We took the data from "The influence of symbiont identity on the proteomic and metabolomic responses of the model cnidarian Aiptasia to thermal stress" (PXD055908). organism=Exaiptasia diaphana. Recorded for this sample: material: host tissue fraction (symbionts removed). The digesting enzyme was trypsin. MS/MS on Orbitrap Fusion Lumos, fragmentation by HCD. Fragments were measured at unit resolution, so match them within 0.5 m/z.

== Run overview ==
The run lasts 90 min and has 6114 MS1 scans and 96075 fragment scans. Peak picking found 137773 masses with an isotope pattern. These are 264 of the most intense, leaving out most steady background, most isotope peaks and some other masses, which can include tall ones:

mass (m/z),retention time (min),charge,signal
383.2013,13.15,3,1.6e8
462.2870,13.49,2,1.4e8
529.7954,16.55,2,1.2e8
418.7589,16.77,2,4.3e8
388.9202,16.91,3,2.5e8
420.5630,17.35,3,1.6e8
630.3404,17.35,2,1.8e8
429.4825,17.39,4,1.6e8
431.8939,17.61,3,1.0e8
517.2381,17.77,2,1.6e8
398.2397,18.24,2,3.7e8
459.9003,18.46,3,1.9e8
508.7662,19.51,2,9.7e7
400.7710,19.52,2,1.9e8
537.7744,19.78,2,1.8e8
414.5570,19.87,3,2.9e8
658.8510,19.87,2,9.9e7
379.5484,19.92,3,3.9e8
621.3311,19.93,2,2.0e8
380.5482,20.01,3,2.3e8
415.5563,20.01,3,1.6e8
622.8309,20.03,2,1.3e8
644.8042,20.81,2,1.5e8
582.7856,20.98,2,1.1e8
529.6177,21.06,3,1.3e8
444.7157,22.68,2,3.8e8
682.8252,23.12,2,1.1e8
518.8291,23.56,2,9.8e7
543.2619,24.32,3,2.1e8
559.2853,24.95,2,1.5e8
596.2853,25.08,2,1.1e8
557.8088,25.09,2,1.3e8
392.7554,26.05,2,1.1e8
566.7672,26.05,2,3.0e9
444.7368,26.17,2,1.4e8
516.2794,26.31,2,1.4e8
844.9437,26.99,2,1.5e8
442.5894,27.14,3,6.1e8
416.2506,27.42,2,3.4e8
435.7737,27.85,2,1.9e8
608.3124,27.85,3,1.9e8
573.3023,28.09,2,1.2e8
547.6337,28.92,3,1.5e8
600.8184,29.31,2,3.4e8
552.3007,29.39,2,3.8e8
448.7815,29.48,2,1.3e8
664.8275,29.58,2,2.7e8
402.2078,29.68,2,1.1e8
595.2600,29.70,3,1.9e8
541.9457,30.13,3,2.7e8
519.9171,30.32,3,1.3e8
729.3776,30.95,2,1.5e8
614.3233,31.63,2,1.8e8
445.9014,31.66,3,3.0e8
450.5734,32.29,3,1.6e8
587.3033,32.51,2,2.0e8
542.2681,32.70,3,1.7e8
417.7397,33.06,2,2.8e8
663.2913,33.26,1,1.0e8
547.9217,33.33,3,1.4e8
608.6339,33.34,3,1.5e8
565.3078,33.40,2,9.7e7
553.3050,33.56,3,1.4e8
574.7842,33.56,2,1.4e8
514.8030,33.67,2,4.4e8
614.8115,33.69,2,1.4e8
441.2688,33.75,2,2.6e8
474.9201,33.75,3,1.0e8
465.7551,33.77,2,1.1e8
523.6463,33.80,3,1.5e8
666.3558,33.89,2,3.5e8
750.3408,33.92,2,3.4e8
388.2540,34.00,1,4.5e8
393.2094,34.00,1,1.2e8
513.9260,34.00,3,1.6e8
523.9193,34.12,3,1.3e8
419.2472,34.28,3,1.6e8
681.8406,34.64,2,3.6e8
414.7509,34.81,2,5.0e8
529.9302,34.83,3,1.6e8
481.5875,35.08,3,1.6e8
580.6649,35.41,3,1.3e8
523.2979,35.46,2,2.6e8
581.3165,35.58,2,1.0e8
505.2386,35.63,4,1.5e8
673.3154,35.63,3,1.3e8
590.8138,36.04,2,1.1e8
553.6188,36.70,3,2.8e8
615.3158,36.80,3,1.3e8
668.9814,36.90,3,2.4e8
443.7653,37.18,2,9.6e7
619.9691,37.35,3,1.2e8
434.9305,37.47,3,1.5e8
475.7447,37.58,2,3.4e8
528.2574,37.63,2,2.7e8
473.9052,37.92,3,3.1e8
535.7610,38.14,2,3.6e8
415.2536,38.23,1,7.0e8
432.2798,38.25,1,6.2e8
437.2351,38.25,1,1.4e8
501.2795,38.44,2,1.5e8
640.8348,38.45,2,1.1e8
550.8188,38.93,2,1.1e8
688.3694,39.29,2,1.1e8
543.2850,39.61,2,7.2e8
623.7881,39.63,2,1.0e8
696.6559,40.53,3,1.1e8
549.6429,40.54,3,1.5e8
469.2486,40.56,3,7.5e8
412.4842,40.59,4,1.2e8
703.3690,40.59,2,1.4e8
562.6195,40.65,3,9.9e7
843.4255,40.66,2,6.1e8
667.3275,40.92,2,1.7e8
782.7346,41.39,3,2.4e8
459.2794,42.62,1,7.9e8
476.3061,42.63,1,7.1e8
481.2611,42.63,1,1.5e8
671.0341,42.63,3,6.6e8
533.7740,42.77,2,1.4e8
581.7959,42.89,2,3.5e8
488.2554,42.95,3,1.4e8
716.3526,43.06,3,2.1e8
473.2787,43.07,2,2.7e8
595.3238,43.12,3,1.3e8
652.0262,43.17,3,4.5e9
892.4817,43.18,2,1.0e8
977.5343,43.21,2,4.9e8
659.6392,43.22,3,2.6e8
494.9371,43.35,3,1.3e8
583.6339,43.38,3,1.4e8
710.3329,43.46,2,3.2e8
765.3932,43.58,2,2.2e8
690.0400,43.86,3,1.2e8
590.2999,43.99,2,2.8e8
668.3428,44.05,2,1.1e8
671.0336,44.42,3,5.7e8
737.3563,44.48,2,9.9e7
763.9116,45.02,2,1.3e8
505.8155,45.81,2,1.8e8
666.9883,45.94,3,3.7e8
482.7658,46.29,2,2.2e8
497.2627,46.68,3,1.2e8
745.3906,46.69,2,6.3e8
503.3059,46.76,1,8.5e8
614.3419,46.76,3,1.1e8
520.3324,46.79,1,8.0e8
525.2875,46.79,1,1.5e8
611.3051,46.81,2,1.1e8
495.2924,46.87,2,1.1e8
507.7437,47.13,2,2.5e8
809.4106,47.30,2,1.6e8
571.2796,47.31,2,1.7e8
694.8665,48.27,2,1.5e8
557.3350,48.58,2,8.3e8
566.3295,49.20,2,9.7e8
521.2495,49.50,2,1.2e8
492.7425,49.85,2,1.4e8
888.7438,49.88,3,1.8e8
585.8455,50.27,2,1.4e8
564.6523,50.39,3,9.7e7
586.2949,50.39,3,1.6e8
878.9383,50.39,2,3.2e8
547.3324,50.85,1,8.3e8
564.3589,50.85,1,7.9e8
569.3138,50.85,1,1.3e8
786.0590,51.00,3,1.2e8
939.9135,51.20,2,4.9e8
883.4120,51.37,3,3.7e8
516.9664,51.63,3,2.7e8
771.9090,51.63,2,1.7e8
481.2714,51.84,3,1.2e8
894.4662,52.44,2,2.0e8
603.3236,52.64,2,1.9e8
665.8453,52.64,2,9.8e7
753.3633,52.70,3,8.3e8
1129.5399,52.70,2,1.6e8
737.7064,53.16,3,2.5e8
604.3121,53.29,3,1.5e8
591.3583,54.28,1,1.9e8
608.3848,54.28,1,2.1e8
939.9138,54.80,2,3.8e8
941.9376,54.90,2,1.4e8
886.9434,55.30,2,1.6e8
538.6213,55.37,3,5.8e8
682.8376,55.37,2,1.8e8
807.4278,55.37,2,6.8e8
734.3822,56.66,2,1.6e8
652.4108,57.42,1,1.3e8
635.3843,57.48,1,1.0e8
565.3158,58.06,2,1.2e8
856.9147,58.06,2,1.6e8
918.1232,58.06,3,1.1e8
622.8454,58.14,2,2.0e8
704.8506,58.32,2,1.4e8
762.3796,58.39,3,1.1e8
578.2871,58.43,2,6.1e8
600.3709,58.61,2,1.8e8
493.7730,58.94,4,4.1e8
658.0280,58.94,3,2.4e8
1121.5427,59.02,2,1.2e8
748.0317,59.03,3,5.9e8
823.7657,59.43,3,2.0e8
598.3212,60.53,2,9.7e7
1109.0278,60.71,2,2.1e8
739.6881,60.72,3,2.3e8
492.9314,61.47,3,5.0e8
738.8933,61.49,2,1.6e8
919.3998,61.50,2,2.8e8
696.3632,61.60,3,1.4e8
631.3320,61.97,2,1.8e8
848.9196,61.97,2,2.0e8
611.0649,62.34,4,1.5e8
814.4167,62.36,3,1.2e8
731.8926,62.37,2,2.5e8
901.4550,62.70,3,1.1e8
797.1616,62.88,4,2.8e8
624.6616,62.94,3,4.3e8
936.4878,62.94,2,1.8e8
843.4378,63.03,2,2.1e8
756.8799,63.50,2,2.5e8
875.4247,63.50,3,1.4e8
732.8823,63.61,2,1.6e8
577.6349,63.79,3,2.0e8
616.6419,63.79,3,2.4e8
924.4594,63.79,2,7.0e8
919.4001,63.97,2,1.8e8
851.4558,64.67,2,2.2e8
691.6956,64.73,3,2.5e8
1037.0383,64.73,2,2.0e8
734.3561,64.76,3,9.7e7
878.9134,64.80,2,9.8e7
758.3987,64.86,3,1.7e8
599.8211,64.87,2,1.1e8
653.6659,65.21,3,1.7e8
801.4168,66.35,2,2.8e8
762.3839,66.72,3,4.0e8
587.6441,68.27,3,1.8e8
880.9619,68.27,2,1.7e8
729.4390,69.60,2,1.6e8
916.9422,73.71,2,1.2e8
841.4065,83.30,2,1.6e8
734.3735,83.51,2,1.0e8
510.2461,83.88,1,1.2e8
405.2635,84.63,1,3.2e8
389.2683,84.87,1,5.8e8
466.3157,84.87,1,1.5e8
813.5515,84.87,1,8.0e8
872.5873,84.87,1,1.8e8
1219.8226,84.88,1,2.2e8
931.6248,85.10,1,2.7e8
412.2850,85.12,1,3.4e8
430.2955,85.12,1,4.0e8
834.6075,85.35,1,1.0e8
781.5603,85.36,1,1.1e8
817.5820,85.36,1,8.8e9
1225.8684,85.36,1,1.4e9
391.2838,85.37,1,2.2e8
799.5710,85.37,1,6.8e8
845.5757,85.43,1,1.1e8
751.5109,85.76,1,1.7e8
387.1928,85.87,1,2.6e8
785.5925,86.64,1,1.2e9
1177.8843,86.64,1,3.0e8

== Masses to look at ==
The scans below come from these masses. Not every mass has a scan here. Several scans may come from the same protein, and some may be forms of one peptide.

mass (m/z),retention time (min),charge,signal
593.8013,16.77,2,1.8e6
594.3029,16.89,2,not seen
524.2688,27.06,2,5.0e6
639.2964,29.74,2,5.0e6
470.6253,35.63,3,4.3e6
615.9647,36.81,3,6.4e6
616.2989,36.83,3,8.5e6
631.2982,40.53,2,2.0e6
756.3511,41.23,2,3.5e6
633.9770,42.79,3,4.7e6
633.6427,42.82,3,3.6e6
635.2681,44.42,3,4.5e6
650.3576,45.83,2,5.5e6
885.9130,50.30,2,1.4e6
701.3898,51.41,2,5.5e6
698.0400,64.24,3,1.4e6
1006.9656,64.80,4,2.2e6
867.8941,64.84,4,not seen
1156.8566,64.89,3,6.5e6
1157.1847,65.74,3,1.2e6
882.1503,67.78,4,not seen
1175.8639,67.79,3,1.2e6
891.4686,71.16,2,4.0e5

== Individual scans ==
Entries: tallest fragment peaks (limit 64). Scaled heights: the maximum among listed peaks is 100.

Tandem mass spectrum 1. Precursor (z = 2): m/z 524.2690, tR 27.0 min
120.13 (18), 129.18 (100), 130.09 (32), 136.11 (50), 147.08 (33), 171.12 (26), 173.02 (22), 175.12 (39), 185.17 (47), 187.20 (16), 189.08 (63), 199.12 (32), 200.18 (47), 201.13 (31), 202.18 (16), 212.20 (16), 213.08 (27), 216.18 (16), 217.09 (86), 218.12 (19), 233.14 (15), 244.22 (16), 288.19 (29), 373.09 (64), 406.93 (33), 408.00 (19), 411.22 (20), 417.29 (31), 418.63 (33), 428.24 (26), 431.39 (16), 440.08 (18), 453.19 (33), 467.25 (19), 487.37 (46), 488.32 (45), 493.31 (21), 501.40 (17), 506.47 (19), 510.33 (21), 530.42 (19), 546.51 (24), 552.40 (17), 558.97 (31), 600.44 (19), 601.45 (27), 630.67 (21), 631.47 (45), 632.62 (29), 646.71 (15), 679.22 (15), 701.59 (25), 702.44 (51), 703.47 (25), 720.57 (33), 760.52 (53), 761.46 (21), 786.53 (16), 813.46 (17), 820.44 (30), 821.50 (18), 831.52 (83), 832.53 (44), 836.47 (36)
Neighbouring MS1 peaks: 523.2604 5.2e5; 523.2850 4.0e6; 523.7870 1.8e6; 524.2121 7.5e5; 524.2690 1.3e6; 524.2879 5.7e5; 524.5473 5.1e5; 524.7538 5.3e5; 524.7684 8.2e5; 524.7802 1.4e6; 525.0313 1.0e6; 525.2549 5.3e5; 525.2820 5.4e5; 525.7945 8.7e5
Identified fragments: y1 = 175.12 | y3 = 417.29 | y4 = 530.42 | y5 = 631.47 | y6 = 760.52 | y7 = 831.52 | b2 = 217.09 | b3 = 288.19 | b2-H2O = 199.12 | a2 = 189.08 | y6 13C = 761.46 | y7 13C = 832.53
Interpretation: SEAETILER
Match probability: 99%
Could also be: none

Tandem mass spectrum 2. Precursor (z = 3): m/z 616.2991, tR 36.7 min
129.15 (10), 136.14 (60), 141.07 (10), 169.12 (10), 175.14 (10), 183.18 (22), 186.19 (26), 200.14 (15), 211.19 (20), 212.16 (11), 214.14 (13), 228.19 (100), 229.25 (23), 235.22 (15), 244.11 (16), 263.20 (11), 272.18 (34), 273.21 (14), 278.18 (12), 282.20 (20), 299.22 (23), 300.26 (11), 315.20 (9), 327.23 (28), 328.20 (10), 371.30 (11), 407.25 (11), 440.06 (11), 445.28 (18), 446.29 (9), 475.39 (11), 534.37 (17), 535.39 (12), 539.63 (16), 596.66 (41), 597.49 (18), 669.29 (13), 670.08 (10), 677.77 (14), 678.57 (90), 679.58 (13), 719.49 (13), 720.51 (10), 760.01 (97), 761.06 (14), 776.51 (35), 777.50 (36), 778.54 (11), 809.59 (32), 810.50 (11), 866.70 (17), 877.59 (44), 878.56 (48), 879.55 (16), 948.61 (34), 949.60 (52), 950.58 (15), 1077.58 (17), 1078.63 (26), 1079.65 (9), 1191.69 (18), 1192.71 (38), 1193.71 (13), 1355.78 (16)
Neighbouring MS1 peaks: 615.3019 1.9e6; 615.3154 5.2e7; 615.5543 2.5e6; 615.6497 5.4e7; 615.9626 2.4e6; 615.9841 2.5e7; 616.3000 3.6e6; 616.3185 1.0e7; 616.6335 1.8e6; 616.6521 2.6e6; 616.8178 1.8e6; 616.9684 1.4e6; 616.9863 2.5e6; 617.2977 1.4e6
Identified fragments: y3 = 371.30 | y3++ = 186.19 | y4 = 534.37 | y8 = 948.61 | y12++ = 669.29 | b3 = 299.22 | y1-H2O = 129.15 | b3-NH3 = 282.20 | Imm-Y = 136.14
Interpretation: IGQPNSAVMDLADYHSK with an M+1 precursor
Match probability: 85%
Could also be: none

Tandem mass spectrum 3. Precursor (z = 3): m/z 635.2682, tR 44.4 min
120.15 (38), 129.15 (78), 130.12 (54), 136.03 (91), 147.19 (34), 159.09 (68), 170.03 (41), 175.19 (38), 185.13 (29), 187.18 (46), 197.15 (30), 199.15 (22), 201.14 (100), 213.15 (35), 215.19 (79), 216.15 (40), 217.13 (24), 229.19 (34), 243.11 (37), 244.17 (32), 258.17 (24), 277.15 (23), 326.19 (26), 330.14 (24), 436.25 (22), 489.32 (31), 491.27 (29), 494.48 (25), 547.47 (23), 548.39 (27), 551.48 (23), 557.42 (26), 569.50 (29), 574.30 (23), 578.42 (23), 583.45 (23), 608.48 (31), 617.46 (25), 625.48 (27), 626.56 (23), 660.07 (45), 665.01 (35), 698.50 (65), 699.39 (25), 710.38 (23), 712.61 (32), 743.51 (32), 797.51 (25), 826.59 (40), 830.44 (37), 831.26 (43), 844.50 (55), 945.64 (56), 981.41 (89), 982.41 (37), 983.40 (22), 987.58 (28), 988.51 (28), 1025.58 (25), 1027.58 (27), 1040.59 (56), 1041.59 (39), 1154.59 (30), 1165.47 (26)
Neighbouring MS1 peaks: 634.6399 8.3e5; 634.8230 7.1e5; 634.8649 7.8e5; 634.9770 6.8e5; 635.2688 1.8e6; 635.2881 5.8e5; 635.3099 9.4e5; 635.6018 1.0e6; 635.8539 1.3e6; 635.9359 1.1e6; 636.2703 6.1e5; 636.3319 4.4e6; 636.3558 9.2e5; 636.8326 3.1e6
Identified fragments: y7 = 981.41 | y9 = 1165.47 | y9++ = 583.45 | y10++ = 665.01 | y9-H2O++ = 574.30 | Imm-Y = 136.03 | Imm-W = 159.09 | y7 13C = 982.41
Interpretation: WEM[+15.9949]LYAIGC[+57.0215]C[+57.0215]YHRE
Match probability: 90%
Could also be: none

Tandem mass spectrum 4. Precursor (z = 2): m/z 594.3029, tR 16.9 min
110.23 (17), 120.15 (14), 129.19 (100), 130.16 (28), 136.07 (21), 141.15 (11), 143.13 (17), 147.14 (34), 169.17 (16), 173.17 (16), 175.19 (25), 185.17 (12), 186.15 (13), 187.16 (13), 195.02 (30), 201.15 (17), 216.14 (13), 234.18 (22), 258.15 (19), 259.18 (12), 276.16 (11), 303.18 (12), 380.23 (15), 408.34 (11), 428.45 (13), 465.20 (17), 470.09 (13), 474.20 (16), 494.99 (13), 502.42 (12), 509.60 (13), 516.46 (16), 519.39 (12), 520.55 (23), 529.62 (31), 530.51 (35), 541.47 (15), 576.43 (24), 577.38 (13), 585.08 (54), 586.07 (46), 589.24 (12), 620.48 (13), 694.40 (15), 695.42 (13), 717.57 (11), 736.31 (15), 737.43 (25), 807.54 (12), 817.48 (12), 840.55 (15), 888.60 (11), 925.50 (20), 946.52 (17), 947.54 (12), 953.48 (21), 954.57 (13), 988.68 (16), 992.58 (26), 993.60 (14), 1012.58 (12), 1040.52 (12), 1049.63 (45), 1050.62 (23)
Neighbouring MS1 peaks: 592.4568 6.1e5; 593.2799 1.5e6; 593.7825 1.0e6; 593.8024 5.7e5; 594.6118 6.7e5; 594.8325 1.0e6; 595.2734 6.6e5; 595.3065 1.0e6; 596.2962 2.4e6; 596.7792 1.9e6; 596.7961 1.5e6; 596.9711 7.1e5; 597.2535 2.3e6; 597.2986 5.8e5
Identified fragments: y1 = 175.19 | y5 = 694.40 | y6 = 807.54 | y8 = 992.58 | y9 = 1049.63 | b2 = 195.02 | b4 = 380.23 | b9 = 1012.58 | p-H2O++ = 585.08 | Imm-Y = 136.07 | y8 13C = 993.60 | y9 13C = 1050.62
Interpretation: HGNAIYLNER with an M+1 precursor
Match probability: 98%
Could also be: none

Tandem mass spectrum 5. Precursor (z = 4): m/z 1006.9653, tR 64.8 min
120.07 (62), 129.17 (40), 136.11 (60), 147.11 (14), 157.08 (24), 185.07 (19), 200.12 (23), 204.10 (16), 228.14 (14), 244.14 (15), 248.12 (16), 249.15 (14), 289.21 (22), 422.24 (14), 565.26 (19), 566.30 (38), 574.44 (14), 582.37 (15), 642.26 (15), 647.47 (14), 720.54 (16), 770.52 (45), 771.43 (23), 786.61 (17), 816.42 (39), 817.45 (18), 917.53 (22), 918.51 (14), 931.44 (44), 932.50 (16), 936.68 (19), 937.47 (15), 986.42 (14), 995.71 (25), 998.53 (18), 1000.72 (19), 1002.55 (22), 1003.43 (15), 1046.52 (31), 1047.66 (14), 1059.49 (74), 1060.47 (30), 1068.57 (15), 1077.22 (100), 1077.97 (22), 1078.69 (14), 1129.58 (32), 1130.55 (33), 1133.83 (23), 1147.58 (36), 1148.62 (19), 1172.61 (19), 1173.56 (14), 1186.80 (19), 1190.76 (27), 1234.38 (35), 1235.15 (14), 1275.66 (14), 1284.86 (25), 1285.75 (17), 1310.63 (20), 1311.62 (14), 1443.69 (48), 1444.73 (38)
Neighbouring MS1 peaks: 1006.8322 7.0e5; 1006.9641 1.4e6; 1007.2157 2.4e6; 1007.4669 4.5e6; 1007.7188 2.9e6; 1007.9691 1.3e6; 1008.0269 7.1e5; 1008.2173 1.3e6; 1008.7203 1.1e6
Identified fragments: y1 = 147.11 | y2 = 248.12 | y5 = 566.30 | y7 = 816.42 | y8 = 931.44 | y10 = 1059.49 | y11 = 1172.61 | y14 = 1443.69 | y15++ = 786.61 | y18++ = 995.71 | y19++ = 1077.22 | y20++ = 1133.83 | y21++ = 1190.76 | y22++ = 1234.38 | y23++ = 1284.86 | b2 = 185.07 | b7 = 770.52 | b8 = 917.53 | b9 = 1046.52 | b10++ = 574.44 | b11 = 1310.63 | y1-H2O = 129.17 | y18-H2O++ = 986.42 | b10-H2O = 1129.58 | b10-NH3 = 1130.55 | a2 = 157.08 | b10 or b19++ = 1147.58 | Imm-F = 120.07 | Imm-Y = 136.11 | b7 13C = 771.43 | y7 13C = 817.45 | b8 13C = 918.51 | y8 13C = 932.50 | b9 13C = 1047.66 | y10 13C = 1060.47 | y11 13C = 1173.56 | b11 13C = 1311.62 | y14 13C = 1444.73
Interpretation: ALDEKNVFETYFTSNIYEEC[+57.0215]KPSSIGADSYNGFTK
Match probability: 99%
Could also be: none

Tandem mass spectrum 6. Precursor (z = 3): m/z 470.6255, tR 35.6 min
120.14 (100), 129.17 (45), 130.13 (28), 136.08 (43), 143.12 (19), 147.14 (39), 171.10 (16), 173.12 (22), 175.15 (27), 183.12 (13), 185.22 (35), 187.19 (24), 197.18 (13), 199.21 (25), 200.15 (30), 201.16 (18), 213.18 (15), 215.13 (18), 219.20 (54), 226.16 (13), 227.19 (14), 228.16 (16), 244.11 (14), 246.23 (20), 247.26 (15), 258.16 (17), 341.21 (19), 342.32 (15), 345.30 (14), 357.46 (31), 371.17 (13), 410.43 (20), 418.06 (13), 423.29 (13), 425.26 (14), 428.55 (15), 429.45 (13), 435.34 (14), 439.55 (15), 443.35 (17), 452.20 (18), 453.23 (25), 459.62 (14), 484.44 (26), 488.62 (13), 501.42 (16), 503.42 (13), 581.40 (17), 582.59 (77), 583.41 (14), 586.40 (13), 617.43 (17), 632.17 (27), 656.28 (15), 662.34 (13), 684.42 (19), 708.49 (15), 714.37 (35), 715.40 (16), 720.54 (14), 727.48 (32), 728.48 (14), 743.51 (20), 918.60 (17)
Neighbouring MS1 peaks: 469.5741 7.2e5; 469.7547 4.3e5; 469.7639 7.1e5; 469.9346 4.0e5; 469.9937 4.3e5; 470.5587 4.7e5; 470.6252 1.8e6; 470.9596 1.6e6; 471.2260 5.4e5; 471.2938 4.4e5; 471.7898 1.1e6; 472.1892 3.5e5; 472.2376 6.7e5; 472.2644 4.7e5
Identified fragments: y1 = 147.14 | y2 = 246.23 | y3 = 345.30 | y5 = 501.42 | y11++ = 582.59 | y12++ = 632.17 | b6 = 684.42 | y1-H2O = 129.17 | y2-H2O = 228.16 | a2 = 219.20 | Imm-F = 120.14
Interpretation: FVLRPAPQGVVVK
Match probability: 70%
Could also be: none

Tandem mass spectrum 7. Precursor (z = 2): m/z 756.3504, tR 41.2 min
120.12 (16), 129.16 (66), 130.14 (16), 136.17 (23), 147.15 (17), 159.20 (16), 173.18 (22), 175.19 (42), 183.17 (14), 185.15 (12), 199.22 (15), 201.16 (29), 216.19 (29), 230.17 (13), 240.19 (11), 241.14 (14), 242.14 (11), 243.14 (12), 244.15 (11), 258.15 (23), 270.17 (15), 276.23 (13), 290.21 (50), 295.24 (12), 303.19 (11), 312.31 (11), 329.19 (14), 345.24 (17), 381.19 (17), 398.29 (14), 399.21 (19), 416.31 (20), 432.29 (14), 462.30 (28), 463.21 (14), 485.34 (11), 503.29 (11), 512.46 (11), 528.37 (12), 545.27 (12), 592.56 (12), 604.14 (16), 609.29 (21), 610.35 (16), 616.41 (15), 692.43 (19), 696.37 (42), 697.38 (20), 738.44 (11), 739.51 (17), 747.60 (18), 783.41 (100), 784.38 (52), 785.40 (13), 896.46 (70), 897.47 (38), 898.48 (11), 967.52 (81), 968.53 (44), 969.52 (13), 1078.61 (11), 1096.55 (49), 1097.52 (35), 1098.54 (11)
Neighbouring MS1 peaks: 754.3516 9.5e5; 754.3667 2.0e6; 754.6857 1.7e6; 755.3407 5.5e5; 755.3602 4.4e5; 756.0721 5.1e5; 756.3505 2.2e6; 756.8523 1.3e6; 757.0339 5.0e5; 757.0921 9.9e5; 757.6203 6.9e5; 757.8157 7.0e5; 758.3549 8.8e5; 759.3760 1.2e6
Identified fragments: y1 = 175.19 | y2 = 290.21 | y4 = 462.30 | y5 = 609.29 | y6 = 696.37 | y7 = 783.41 | y8 = 896.46 | y9 = 967.52 | y10 = 1096.55 | b2 = 201.16 | b4 = 416.31 | b5 = 545.27 | b6 = 616.41 | b2-H2O = 183.17 | b3-H2O = 270.17 | b4-H2O = 398.29 | b4-NH3 = 399.21 | b5-NH3 = 528.37 | a2 = 173.18 | p-H2O++ = 747.60 | Imm-F = 120.12 | y6 13C = 697.38 | y7 13C = 784.38 | y8 13C = 897.47 | y9 13C = 968.53 | y10 13C = 1097.52
Interpretation: LSSQEALSSFGDDR
Match probability: 99%
Could also be: none

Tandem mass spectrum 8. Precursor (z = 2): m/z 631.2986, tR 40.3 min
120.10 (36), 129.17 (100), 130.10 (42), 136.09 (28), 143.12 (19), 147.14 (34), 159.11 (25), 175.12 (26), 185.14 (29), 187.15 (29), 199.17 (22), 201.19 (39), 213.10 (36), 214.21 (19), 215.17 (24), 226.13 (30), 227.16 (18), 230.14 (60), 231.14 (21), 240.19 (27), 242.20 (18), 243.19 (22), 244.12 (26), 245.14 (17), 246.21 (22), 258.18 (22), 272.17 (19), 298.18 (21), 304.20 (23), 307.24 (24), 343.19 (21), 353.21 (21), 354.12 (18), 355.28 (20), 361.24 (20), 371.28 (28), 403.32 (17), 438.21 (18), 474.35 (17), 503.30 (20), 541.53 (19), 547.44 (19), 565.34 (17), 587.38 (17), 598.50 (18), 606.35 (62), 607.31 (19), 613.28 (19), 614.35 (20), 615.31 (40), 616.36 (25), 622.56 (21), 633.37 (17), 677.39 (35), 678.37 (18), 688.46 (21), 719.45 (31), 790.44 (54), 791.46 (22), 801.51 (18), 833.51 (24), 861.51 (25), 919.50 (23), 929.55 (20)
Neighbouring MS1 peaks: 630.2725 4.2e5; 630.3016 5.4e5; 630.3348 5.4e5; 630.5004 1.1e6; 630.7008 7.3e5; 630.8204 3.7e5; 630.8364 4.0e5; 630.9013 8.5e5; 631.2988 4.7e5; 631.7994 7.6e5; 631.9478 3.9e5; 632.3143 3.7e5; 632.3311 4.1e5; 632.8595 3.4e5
Identified fragments: y1 = 147.14 | y2 = 307.24 | y3 = 438.21 | y5 = 606.35 | y6 = 677.39 | y7 = 790.44 | y8 = 919.50 | b2 = 230.14 | b3 = 343.19 | y1-H2O = 129.17 | b2-NH3 = 213.10 | p-H2O++ = 622.56 | y5 13C = 607.31 | y6 13C = 678.37 | y7 13C = 791.46
Interpretation: DNLELAPAMC[+57.0215]K
Match probability: 99%
Could also be: none

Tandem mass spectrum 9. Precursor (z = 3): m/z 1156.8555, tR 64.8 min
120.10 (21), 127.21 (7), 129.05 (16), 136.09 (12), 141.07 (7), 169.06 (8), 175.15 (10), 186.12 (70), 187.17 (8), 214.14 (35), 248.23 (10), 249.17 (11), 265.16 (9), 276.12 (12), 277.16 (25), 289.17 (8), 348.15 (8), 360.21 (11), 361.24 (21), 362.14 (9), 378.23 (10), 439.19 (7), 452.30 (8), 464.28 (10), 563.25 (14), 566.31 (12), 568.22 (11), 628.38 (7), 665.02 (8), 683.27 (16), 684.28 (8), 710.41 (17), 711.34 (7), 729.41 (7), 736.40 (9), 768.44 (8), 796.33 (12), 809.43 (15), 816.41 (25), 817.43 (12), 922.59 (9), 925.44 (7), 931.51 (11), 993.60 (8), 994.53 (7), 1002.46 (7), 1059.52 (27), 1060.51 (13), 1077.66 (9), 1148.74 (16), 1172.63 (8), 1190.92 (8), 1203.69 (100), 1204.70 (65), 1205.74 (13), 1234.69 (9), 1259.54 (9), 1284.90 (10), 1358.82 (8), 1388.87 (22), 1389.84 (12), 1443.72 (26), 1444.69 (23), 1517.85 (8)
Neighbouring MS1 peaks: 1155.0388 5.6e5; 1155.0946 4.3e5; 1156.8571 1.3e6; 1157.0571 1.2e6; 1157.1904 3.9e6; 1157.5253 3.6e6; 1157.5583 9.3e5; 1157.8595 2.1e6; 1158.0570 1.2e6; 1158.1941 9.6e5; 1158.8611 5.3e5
Relative to scan 5, the neutral mass is about 556.29 Da lighter. The peaks in common include scan 5's y2, y5, y7, y10, y11, y14, y21++ and y23++. Moved by the same mass: scan 5's b7 to 214.14 (b2 here), b8 to 361.24 (b3 here).
Identified fragments: y2 = 248.23 | y4 = 452.30 | y5 = 566.31 | y6 = 729.41 | y7 = 816.41 | y10 = 1059.52 | y11 = 1172.63 | y12 = 1259.54 | y14 = 1443.72 | y21++ = 1190.92 | y23++ = 1284.90 | b2 = 214.14 | b3 = 361.24 | b10 = 1203.69 | y1-H2O = 129.05 | y3-NH3 = 378.23 | b6-H2O = 736.40 | a2 = 186.12 | Imm-F = 120.10 | Imm-Y = 136.09 | y7 13C = 817.43 | y10 13C = 1060.51 | b10 13C = 1204.70 | y14 13C = 1444.69
Interpretation: NVFETYFTSNIYEEC[+57.0215]KPSSIGADSYNGFTK
Match probability: 99%
Could also be: none

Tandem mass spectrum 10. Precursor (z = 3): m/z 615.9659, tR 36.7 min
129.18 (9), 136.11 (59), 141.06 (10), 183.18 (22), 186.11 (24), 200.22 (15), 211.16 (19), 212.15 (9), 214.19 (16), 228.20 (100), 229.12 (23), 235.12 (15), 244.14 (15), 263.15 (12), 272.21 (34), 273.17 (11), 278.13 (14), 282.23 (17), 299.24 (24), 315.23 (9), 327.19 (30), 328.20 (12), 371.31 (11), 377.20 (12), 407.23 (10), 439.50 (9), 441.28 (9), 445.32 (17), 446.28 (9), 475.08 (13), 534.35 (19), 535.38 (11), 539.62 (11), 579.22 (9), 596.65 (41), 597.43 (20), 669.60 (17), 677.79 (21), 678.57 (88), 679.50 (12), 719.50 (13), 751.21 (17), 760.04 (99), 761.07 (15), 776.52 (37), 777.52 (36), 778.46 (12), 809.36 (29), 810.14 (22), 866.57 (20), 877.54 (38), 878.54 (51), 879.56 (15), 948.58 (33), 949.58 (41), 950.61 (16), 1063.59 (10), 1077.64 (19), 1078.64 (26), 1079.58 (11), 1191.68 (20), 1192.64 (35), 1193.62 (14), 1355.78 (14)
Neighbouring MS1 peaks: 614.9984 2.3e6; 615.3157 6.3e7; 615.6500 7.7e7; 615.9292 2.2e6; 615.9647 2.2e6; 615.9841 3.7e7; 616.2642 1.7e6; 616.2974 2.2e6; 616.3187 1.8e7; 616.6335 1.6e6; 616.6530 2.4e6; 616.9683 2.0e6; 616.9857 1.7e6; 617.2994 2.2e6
Identified fragments: y8 = 878.54 | y10 = 1078.64 | y11 = 1191.68 | y11++ = 596.65 | y12++ = 677.79 | b4 = 377.20 | b13 = 1355.78 | y2-H2O = 244.14 | b3-H2O = 272.21 | b9-H2O = 949.58 | Imm-Y = 136.11 | b9-H2O 13C = 950.61 | y10 13C = 1079.58
Interpretation: STTSNYLISTDATDLSR with an M+1 precursor
Match probability: 65%
Could also be: STTSN[+0.9840]YLISTDATDLSR 10%; IGQPNSAVMDLADYHSK 5%

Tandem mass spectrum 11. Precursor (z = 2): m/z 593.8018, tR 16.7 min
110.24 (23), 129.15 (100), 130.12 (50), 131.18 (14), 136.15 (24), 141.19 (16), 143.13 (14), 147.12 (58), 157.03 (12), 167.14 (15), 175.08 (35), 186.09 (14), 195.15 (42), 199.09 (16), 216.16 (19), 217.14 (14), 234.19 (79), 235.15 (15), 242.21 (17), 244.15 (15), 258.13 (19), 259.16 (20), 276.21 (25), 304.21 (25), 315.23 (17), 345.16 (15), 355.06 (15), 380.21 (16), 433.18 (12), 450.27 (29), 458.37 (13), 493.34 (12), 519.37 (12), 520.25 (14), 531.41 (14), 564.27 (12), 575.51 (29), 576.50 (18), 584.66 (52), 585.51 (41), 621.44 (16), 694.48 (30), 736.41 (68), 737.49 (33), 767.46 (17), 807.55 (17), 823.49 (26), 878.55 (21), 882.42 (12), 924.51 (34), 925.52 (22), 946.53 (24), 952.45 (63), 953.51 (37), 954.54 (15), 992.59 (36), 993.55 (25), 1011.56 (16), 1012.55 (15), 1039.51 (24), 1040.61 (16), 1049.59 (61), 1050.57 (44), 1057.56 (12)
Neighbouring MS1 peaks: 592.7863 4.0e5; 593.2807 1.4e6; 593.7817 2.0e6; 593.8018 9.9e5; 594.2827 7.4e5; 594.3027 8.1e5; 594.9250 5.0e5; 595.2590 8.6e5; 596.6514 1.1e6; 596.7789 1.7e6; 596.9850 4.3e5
Identified fragments: y1 = 175.08 | y2 = 304.21 | y4 = 531.41 | y5 = 694.48 | y6 = 807.55 | y7 = 878.55 | y8 = 992.59 | y9 = 1049.59 | b2 = 195.15 | b4 = 380.21 | b5 = 493.34 | a2 = 167.14 | p-H2O++ = 584.66 | Imm-Y = 136.15 | y8 13C = 993.55 | y9 13C = 1050.57
Interpretation: HGNAIYLNER
Match probability: 99%
Could also be: none

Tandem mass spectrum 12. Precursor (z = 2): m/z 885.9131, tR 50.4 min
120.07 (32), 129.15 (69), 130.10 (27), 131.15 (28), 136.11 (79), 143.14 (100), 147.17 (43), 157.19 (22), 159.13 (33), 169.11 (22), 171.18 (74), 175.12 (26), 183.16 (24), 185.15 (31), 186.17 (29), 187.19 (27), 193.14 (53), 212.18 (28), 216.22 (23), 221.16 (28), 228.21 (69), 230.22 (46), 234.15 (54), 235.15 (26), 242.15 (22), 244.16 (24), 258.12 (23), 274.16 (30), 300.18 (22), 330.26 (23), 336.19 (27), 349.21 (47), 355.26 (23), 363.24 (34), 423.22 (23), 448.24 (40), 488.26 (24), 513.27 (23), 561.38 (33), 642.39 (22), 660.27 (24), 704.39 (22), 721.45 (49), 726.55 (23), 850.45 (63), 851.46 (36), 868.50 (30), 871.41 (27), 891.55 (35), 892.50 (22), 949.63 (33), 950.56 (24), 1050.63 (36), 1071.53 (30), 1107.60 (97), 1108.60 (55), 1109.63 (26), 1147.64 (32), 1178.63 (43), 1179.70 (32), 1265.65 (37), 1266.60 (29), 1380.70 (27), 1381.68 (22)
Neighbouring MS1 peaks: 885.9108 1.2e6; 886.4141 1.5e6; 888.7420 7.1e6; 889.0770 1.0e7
Identified fragments: y1 = 147.17 | y2 = 234.15 | y3 = 349.21 | y4 = 448.24 | y5 = 561.38 | y6 = 721.45 | y7 = 850.45 | y8 = 949.63 | y9 = 1050.63 | y10 = 1107.60 | y11 = 1178.63 | y12 = 1265.65 | y13 = 1380.70 | b2 = 171.18 | b3 = 228.21 | y1-H2O = 129.15 | y2-H2O = 216.22 | y6-NH3 = 704.39 | b5-H2O = 488.26 | a2 = 143.14 | a4 = 363.24 | Imm-Y = 136.11 | y7 13C = 851.46 | y8 13C = 950.56 | y10 13C = 1108.60 | y11 13C = 1179.70 | y12 13C = 1266.60 | y13 13C = 1381.68
Interpretation: AVGYDSAGTVEC[+57.0215]LVDSK
Match probability: 99%
Could also be: none

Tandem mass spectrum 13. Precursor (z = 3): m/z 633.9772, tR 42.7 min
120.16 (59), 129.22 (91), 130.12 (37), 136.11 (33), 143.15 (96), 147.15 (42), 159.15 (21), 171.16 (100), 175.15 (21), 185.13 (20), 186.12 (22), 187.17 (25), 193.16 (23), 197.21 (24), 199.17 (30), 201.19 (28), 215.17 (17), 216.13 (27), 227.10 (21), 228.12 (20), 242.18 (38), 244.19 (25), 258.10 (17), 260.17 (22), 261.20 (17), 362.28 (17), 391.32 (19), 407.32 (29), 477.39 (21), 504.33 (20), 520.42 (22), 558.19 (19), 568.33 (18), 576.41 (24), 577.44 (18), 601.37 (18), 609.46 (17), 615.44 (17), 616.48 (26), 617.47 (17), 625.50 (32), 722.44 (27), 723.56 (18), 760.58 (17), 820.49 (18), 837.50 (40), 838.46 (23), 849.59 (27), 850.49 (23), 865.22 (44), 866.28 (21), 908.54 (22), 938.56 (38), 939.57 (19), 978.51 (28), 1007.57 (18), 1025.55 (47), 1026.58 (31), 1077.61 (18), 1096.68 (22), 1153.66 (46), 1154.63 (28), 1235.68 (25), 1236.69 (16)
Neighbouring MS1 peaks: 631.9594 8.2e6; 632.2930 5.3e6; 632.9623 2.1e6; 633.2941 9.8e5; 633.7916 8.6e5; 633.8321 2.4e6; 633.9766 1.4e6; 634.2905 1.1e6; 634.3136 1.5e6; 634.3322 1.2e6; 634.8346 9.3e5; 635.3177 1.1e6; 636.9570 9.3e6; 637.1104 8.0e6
Identified fragments: y1 = 147.15 | y3 = 362.28 | y4 = 477.39 | y5 = 576.41 | y7 = 849.59 | y8 = 978.51 | y9 = 1077.61 | y11 = 1235.68 | y16++ = 865.22 | b2 = 171.16 | b4 = 391.32 | y1-H2O = 129.22 | b15-H2O++ = 760.58 | a2 = 143.15 | Imm-Y = 136.11 | y11 13C = 1236.69
Interpretation: AVGYDSAGTVEC[+57.0215]LVDSKK with an M+1 precursor
Match probability: 99%
Could also be: none

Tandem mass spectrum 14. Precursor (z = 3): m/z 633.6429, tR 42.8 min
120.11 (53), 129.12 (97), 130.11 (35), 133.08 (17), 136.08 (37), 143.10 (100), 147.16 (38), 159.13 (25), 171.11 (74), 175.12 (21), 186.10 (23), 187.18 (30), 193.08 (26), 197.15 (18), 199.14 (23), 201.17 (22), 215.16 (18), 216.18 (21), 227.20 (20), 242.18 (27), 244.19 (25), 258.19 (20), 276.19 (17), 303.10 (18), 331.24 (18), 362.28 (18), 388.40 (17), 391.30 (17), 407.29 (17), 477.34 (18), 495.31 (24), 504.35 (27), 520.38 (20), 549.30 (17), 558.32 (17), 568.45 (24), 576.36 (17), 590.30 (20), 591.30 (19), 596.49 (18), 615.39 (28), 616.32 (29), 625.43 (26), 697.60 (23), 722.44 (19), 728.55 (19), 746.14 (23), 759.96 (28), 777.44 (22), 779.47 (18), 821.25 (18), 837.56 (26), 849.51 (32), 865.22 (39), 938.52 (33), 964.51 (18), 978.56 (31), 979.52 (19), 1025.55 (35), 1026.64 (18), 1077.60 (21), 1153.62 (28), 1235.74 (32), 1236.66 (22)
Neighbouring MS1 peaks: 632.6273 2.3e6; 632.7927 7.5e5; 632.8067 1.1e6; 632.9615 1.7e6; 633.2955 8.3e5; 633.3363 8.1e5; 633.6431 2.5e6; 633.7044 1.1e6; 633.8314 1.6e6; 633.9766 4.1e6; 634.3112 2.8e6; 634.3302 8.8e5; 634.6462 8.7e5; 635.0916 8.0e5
Against scan 12, this peptide measures about 128.10 Da heavier. The peaks in common include that scan's b2 and y1. Shifted by that mass: scan 12's y2 to 362.28 (y3 here), y3 to 477.34 (y4 here), y4 to 576.36 (y5 here), y6 to 849.51 (y7 here), y7 to 978.56 (y8 here).
Identified fragments: y1 = 147.16 | y3 = 362.28 | y4 = 477.34 | y5 = 576.36 | y7 = 849.51 | y8 = 978.56 | y9 = 1077.60 | y11 = 1235.74 | y13++ = 697.60 | y16++ = 865.22 | b2 = 171.11 | b4 = 391.30 | y1-H2O = 129.12 | y2-NH3 = 258.19 | a2 = 143.10 | y15+++ or y5-H2O = 558.32 | Imm-Y = 136.08 | y8 13C = 979.52 | y11 13C = 1236.66
Interpretation: AVGYDSAGTVEC[+57.0215]LVDSKK
Match probability: 99%
Could also be: none

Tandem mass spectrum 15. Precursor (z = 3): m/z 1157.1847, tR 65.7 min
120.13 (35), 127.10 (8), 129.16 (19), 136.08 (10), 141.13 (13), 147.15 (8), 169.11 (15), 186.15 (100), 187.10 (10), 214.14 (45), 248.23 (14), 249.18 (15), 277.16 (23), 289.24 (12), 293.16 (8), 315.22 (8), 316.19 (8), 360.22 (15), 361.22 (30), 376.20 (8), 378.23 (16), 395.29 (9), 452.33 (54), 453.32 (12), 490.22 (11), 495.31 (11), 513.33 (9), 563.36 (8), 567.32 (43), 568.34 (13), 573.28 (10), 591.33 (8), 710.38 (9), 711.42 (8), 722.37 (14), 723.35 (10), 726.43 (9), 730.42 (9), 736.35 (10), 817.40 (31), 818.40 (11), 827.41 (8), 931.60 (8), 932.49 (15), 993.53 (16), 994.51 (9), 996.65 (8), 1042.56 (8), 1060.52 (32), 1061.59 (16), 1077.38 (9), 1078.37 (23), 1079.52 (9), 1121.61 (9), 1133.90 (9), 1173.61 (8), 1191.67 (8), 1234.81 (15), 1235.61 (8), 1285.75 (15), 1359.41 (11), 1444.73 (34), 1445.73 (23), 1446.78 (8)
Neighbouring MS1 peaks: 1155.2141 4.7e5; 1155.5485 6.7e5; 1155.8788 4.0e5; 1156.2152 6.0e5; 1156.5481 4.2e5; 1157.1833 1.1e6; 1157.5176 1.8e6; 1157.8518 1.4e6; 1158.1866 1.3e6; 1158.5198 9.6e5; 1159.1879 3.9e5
Against scan 9, this peptide measures about 0.99 Da heavier. Shared peaks include that scan's b2, b3, y2 and y4.
Identified fragments: y1 = 147.15 | y2 = 248.23 | y3 = 395.29 | y4 = 452.33 | y5 = 567.32 | y6 = 730.42 | y7 = 817.40 | y8 = 932.49 | y10 = 1060.52 | y11 = 1173.61 | y14 = 1444.73 | y17++ = 931.60 | y19++ = 1077.38 | y20++ = 1133.90 | y22++ = 1234.81 | b2 = 214.14 | b3 = 361.22 | b4 = 490.22 | b5 = 591.33 | y1-H2O = 129.16 | y3-NH3 = 378.23 | y10-H2O = 1042.56 | b5-H2O = 573.28 | b6-H2O = 736.35 | a2 = 186.15 | a5 = 563.36 | a6 = 726.43 | Imm-F = 120.13 | Imm-Y = 136.08 | y4 13C = 453.32 | y5 13C = 568.34 | y7 13C = 818.40 | y14 13C = 1445.73
Interpretation: NVFETYFTSNIYEEC[+57.0215]KPSSIGADSYN[+0.9840]GFTK
Match probability: 95%
Could also be: none

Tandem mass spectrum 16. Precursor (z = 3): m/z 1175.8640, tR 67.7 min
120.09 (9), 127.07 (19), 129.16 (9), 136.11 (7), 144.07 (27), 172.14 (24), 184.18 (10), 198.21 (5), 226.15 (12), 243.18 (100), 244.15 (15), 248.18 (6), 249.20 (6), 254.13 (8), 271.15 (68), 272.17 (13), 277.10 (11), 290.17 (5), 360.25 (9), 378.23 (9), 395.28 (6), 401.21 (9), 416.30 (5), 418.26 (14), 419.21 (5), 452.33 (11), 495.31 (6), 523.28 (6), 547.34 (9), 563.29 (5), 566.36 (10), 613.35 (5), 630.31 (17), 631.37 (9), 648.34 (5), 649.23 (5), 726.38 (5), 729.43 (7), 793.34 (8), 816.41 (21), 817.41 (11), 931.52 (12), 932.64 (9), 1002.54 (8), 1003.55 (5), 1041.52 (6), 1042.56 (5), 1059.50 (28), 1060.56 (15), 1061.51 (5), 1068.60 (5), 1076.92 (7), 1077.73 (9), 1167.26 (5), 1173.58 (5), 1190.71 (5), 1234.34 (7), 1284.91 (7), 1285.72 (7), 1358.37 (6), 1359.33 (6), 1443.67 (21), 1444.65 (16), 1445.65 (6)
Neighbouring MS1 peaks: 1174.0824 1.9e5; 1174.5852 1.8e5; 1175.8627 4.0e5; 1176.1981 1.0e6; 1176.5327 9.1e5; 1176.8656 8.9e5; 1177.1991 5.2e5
Against scan 9, the neutral mass is about 57.03 Da heavier. Recurring here: scan 9's y2, y4, y5, y6, y7, y14, y21++ and y23++. Shifted by that mass: that scan's b2 to 271.15, b3 to 418.26.
Identified fragments: y2 = 248.18 | y3 = 395.28 | y3++ = 198.21 | y4 = 452.33 | y5 = 566.36 | y6 = 729.43 | y7 = 816.41 | y8 = 931.52 | y9 = 1002.54 | y14 = 1443.67 | y19++ = 1076.92 | y21++ = 1190.71 | y23++ = 1284.91 | y24++ = 1358.37 | b1 = 172.14 | b2 = 271.15 | b3 = 418.26 | b4 = 547.34 | b5 = 648.34 | y1-H2O = 129.16 | y3-NH3 = 378.23 | b2-NH3 = 254.13 | b3-NH3 = 401.21 | b6-H2O = 793.34 | a1 = 144.07 | a2 = 243.18 | b5-H2O or y12++ = 630.31 | y10 or b8 = 1059.50 | Imm-F = 120.09 | Imm-Y = 136.11 | b3 13C = 419.21 | y7 13C = 817.41 | y8 13C = 932.64 | y9 13C = 1003.55 | y14 13C = 1444.65
Interpretation: [+57.0215]-NVFETYFTSNIYEEC[+57.0215]KPSSIGADSYNGFTK
Match probability: 90%
Could also be: none

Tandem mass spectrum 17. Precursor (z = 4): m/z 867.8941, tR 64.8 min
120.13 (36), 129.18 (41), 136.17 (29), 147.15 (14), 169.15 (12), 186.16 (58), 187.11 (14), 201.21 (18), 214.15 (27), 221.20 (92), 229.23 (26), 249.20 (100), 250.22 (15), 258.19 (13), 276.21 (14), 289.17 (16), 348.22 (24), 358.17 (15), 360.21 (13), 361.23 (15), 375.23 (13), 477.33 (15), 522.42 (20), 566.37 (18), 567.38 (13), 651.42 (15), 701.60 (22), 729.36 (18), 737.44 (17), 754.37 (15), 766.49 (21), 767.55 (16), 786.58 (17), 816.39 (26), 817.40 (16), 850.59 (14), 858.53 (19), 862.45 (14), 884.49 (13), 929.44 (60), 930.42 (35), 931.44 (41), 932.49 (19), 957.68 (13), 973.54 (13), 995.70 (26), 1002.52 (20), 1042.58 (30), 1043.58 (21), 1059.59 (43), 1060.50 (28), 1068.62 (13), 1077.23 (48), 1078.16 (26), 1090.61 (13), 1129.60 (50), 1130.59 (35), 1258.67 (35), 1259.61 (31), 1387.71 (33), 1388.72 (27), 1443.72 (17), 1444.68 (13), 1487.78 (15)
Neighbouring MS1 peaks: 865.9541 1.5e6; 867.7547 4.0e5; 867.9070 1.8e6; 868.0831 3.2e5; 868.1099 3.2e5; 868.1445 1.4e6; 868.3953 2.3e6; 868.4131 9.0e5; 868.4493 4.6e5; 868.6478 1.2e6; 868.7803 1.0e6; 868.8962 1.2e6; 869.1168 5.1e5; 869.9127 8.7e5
Same neutral mass as scan 9, in a different charge state and at about the same time. Recurring here: that scan's b2, b3, y5, y6, y7, y10, y12 and y14.
Identified fragments: y1 = 147.15 | y5 = 566.37 | y6 = 729.36 | y7 = 816.39 | y8 = 931.44 | y10 = 1059.59 | y12 = 1259.61 | y14 = 1443.72 | y15++ = 786.58 | y18++ = 995.70 | y19++ = 1077.23 | b2 = 214.15 | b3 = 361.23 | b6 = 754.37 | y1-H2O = 129.18 | b7-NH3 = 884.49 | a2 = 186.16 | y9 or b8 = 1002.52 | Imm-F = 120.13 | Imm-Y = 136.17 | y7 13C = 817.40 | y8 13C = 932.49 | y10 13C = 1060.50 | y14 13C = 1444.68
Interpretation: NVFETYFTSNIYEEC[+57.0215]KPSSIGADSYNGFTK
Match probability: 99%
Could also be: none

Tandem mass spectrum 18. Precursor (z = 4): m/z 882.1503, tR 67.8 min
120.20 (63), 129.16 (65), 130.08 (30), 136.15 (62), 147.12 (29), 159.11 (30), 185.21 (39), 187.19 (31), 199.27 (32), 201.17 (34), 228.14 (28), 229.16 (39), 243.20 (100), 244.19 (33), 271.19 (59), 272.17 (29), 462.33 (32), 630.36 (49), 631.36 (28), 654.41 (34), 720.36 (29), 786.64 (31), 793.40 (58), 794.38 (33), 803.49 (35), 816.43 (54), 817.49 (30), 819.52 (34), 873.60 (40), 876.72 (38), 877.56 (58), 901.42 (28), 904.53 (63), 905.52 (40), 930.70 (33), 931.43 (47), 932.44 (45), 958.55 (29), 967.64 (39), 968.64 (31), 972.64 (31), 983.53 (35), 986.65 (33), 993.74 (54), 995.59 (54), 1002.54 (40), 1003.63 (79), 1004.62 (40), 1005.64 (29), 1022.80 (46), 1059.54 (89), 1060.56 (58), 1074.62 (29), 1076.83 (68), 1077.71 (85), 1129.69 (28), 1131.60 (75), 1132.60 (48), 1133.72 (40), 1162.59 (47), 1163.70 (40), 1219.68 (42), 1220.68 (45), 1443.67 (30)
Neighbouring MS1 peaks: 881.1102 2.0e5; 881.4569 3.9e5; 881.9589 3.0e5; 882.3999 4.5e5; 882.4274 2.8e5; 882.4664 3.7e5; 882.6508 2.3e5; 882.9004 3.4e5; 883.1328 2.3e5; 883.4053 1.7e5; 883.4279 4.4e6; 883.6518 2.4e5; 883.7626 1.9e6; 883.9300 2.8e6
Identified fragments: y1 = 147.12 | y7 = 816.43 | y8 = 931.43 | y9 = 1002.54 | y14 = 1443.67 | y15++ = 786.64 | y18++ = 995.59 | y19++ = 1076.83 | b2 = 271.19 | b7 = 958.55 | y1-H2O = 129.16 | a2 = 243.20 | b5-H2O or y12++ = 630.36 | y10 or b8 = 1059.54 | Imm-F = 120.20 | Imm-Y = 136.15 | y7 13C = 817.49
Interpretation: [+57.0215]-NVFETYFTSNIYEEC[+57.0215]KPSSIGADSYNGFTK
Match probability: 30%
Could also be: none

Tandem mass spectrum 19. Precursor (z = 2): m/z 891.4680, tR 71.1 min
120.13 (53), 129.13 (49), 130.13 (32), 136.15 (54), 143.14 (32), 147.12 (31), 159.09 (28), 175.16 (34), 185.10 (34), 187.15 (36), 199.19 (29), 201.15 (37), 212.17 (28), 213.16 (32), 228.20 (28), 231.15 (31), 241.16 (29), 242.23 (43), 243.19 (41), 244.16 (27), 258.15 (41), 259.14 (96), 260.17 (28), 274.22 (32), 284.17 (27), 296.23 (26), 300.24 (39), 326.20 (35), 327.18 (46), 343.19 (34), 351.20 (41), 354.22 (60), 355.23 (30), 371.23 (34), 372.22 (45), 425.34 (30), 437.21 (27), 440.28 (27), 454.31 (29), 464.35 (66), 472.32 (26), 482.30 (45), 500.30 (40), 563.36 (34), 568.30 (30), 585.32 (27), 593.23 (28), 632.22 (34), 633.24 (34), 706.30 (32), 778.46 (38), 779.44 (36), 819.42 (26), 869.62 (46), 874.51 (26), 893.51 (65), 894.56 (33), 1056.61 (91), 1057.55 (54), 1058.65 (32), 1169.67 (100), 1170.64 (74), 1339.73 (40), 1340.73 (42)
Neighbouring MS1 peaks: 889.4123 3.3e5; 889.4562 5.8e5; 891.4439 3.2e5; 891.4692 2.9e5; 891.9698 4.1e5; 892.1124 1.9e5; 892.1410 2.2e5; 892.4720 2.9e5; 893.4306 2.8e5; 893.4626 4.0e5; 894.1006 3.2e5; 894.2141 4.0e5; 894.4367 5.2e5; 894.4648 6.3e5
Identified fragments: y1 = 147.12 | y3 = 351.20 | y4 = 464.35 | y5 = 563.36 | y7 = 778.46 | y8 = 893.51 | y9 = 1056.61 | y10 = 1169.67 | y12 = 1339.73 | b2 = 259.14 | b3 = 372.22 | b5 = 500.30 | y1-H2O = 129.13 | b2-H2O = 241.16 | b3-H2O = 354.22 | b4-H2O = 425.34 | b5-H2O = 482.30 | a2 = 231.15 | a5 = 472.32 | a6 or y10++ = 585.32 | Imm-F = 120.13 | Imm-Y = 136.15 | y8 13C = 894.56 | y9 13C = 1057.55 | y10 13C = 1170.64 | y12 13C = 1340.73
Interpretation: EELAGIIYDTNVLGFK
Match probability: 99%
Could also be: none

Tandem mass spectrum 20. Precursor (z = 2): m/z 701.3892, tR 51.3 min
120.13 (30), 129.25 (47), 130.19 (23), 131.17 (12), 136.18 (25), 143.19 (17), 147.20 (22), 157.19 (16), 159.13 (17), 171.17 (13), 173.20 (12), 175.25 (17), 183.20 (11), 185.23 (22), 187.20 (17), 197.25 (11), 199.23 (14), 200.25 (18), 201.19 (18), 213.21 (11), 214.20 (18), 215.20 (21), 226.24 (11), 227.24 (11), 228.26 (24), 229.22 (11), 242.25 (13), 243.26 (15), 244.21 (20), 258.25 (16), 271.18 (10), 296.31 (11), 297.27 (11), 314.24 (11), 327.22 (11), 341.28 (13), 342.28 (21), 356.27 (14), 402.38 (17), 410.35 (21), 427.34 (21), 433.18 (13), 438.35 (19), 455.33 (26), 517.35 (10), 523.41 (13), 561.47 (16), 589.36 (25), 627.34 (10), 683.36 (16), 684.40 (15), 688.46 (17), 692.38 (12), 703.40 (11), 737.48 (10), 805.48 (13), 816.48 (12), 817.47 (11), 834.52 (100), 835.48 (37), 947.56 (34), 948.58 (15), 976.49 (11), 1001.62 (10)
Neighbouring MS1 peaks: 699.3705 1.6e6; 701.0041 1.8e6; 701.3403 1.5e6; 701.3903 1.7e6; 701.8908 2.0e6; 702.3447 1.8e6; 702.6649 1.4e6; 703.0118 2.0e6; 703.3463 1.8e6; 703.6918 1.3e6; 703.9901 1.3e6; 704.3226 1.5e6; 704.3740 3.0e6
Identified fragments: y1 = 147.20 | y4 = 402.38 | y5 = 517.35 | y7 = 737.48 | y8 = 834.52 | y9 = 947.56 | b2 = 129.25 | b3 = 228.26 | b4 = 342.28 | b5 = 455.33 | y8-H2O = 816.48 | b5-NH3 = 438.35 | a3 = 200.25 | a4 = 314.24 | a5 = 427.34 | p-H2O++ = 692.38 | Imm-Y = 136.18 | y8 13C = 835.48 | y9 13C = 948.58
Interpretation: AGVNIIPGYDGVVK
Match probability: 99%
Could also be: none

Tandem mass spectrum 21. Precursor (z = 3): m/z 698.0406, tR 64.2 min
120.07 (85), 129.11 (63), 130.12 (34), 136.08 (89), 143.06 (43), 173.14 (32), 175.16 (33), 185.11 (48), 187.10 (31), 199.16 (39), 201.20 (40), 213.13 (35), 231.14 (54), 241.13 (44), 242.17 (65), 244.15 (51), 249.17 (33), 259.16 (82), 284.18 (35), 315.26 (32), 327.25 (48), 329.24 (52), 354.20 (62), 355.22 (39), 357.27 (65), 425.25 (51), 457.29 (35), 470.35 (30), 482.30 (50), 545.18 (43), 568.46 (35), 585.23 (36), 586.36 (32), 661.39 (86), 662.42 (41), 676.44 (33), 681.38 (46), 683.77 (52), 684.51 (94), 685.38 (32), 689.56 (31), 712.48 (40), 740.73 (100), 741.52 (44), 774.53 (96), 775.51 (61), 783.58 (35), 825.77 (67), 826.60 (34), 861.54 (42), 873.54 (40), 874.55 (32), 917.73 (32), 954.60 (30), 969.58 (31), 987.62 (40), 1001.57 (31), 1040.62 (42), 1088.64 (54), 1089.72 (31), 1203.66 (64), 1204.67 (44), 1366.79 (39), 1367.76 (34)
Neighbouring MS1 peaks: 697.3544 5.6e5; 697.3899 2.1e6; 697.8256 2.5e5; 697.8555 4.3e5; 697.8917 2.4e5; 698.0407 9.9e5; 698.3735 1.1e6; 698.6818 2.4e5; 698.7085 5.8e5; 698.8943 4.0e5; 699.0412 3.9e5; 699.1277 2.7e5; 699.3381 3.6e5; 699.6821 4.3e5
Compared with scan 19, this peptide measures about 310.18 Da heavier. Recurring here: that scan's b2. Moved by the same mass: that scan's y1 to 457.29 (y4 here), y3 to 661.39 (y6 here), y4 to 774.53 (y7 here), y5 to 873.54 (y8 here), y7 to 1088.64 (y10 here).
Identified fragments: y1 = 175.16 | y3 = 329.24 | y4 = 457.29 | y6 = 661.39 | y7 = 774.53 | y8 = 873.54 | y9 = 987.62 | y10 = 1088.64 | y10++ = 545.18 | y11 = 1203.66 | y12 = 1366.79 | y12++ = 683.77 | y13++ = 740.73 | y15++ = 825.77 | y17++ = 917.73 | b2 = 259.16 | b2-H2O = 241.13 | b3-H2O = 354.20 | b4-H2O = 425.25 | b5-H2O = 482.30 | a2 = 231.14 | Imm-F = 120.07 | Imm-Y = 136.08 | y6 13C = 662.42 | y7 13C = 775.51 | y10 13C = 1089.72 | y11 13C = 1204.67 | y12 13C = 1367.76
Interpretation: EELAGIIYDTNVLGFKGPR
Match probability: 99%
Could also be: none

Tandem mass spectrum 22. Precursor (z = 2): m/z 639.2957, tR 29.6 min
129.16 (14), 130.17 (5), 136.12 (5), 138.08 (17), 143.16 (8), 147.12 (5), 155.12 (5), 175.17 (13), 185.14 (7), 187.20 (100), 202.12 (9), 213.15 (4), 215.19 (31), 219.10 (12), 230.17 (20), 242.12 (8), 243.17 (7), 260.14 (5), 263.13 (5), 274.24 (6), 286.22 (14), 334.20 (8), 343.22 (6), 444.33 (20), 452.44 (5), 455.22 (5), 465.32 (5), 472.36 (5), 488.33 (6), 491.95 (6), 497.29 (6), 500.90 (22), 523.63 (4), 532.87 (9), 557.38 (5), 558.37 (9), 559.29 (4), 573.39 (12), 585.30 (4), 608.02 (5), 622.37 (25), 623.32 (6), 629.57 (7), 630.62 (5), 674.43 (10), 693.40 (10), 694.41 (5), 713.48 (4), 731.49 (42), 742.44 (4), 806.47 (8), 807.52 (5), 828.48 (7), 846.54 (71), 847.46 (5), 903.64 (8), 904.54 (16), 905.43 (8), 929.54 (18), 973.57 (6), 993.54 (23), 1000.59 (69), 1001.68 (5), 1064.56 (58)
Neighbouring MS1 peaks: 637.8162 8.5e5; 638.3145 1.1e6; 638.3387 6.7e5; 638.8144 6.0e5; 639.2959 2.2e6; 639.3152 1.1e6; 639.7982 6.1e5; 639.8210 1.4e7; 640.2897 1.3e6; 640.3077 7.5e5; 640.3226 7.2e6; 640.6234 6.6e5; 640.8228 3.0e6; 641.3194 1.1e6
Relative to scan 8, this peptide measures about 15.99 Da heavier. The peaks in common include scan 8's b2, b3 and y1. Moved by the same mass: scan 8's y5 to 622.37, y6 to 693.40, y7 to 806.47.
Identified fragments: y1 = 147.12 | y5 = 622.37 | y6 = 693.40 | y7 = 806.47 | b2 = 230.17 | b3 = 343.22 | b4 = 472.36 | b5 = 585.30 | y1-H2O = 129.16 | b2-NH3 = 213.15 | b4-NH3 = 455.22 | a2 = 202.12 | a4 = 444.33 | a5 = 557.38 | y5 13C = 623.32 | y6 13C = 694.41
Interpretation: DNLELAPAM[+15.9949]C[+57.0215]K
Match probability: 90%
Could also be: none

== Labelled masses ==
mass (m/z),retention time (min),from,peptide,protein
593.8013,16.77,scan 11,HGNAIYLNER,Uncharacterized protein (A0A913YFW5)
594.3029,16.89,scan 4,HGNAIYLNER with an M+1 precursor,Uncharacterized protein (A0A913YFW5)
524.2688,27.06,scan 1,SEAETILER,Tubby C-terminal domain-containing protein (A0A913XV31)
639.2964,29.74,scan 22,DNLELAPAM[+15.9949]C[+57.0215]K,Uncharacterized protein (A0A913YDI8)
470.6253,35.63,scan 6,FVLRPAPQGVVVK (uncertain),"Tubby C-terminal domain-containing protein (A0A913XV31), if the peptide is right"
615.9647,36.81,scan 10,STTSNYLISTDATDLSR with an M+1 precursor (uncertain),"Tubby C-terminal domain-containing protein (A0A913XV31), if the peptide is right"
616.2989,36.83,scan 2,IGQPNSAVMDLADYHSK with an M+1 precursor,-
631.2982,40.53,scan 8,DNLELAPAMC[+57.0215]K,Uncharacterized protein (A0A913YDI8)
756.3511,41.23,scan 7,LSSQEALSSFGDDR,Uncharacterized protein (A0A913YFW5)
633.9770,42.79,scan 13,AVGYDSAGTVEC[+57.0215]LVDSKK with an M+1 precursor,Uncharacterized protein (A0A913YFW5)
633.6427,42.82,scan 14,AVGYDSAGTVEC[+57.0215]LVDSKK,Uncharacterized protein (A0A913YFW5)
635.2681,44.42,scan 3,WEM[+15.9949]LYAIGC[+57.0215]C[+57.0215]YHRE,Uncharacterized protein (A0A913YDI8)
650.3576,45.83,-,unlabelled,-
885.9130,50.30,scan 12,AVGYDSAGTVEC[+57.0215]LVDSK,Uncharacterized protein (A0A913YFW5)
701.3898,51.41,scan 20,AGVNIIPGYDGVVK,Uncharacterized protein (A0A913YFW5)
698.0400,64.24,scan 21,EELAGIIYDTNVLGFKGPR,Tubby C-terminal domain-containing protein (A0A913XV31)
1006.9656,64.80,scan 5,ALDEKNVFETYFTSNIYEEC[+57.0215]KPSSIGADSYNGFTK,Uncharacterized protein (A0A913YDI8)
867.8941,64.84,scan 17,NVFETYFTSNIYEEC[+57.0215]KPSSIGADSYNGFTK,Uncharacterized protein (A0A913YDI8)
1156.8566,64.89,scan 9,NVFETYFTSNIYEEC[+57.0215]KPSSIGADSYNGFTK,Uncharacterized protein (A0A913YDI8)
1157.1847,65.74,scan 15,NVFETYFTSNIYEEC[+57.0215]KPSSIGADSYN[+0.9840]GFTK,Uncharacterized protein (A0A913YDI8)
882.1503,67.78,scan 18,[+57.0215]-NVFETYFTSNIYEEC[+57.0215]KPSSIGADSYNGFTK (only a guess),"Uncharacterized protein (A0A913YDI8), if the peptide is right"
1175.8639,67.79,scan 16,[+57.0215]-NVFETYFTSNIYEEC[+57.0215]KPSSIGADSYNGFTK,Uncharacterized protein (A0A913YDI8)
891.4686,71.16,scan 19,EELAGIIYDTNVLGFK,Tubby C-terminal domain-containing protein (A0A913XV31)

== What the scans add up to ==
- Scans 1, 19 and 21: 3 peptides of Tubby C-terminal domain-containing protein (A0A913XV31). These scans cover residues 375-393 and 415-423 of its 516 residues. Scans 6 and 10 may belong here too.
- Scans 3, 5, 8, 9, 15, 16, 17 and 22: 4 peptides of Uncharacterized protein (A0A913YDI8). These scans cover residues 36-81 and 97-110 of its 110 residues. Scan 18 may belong here too.
- Scans 4, 7, 11, 12, 13, 14 and 20: 5 peptides of Uncharacterized protein (A0A913YFW5). These scans cover residues 170-183, 227-240, 262-271 and 309-326 of its 465 residues.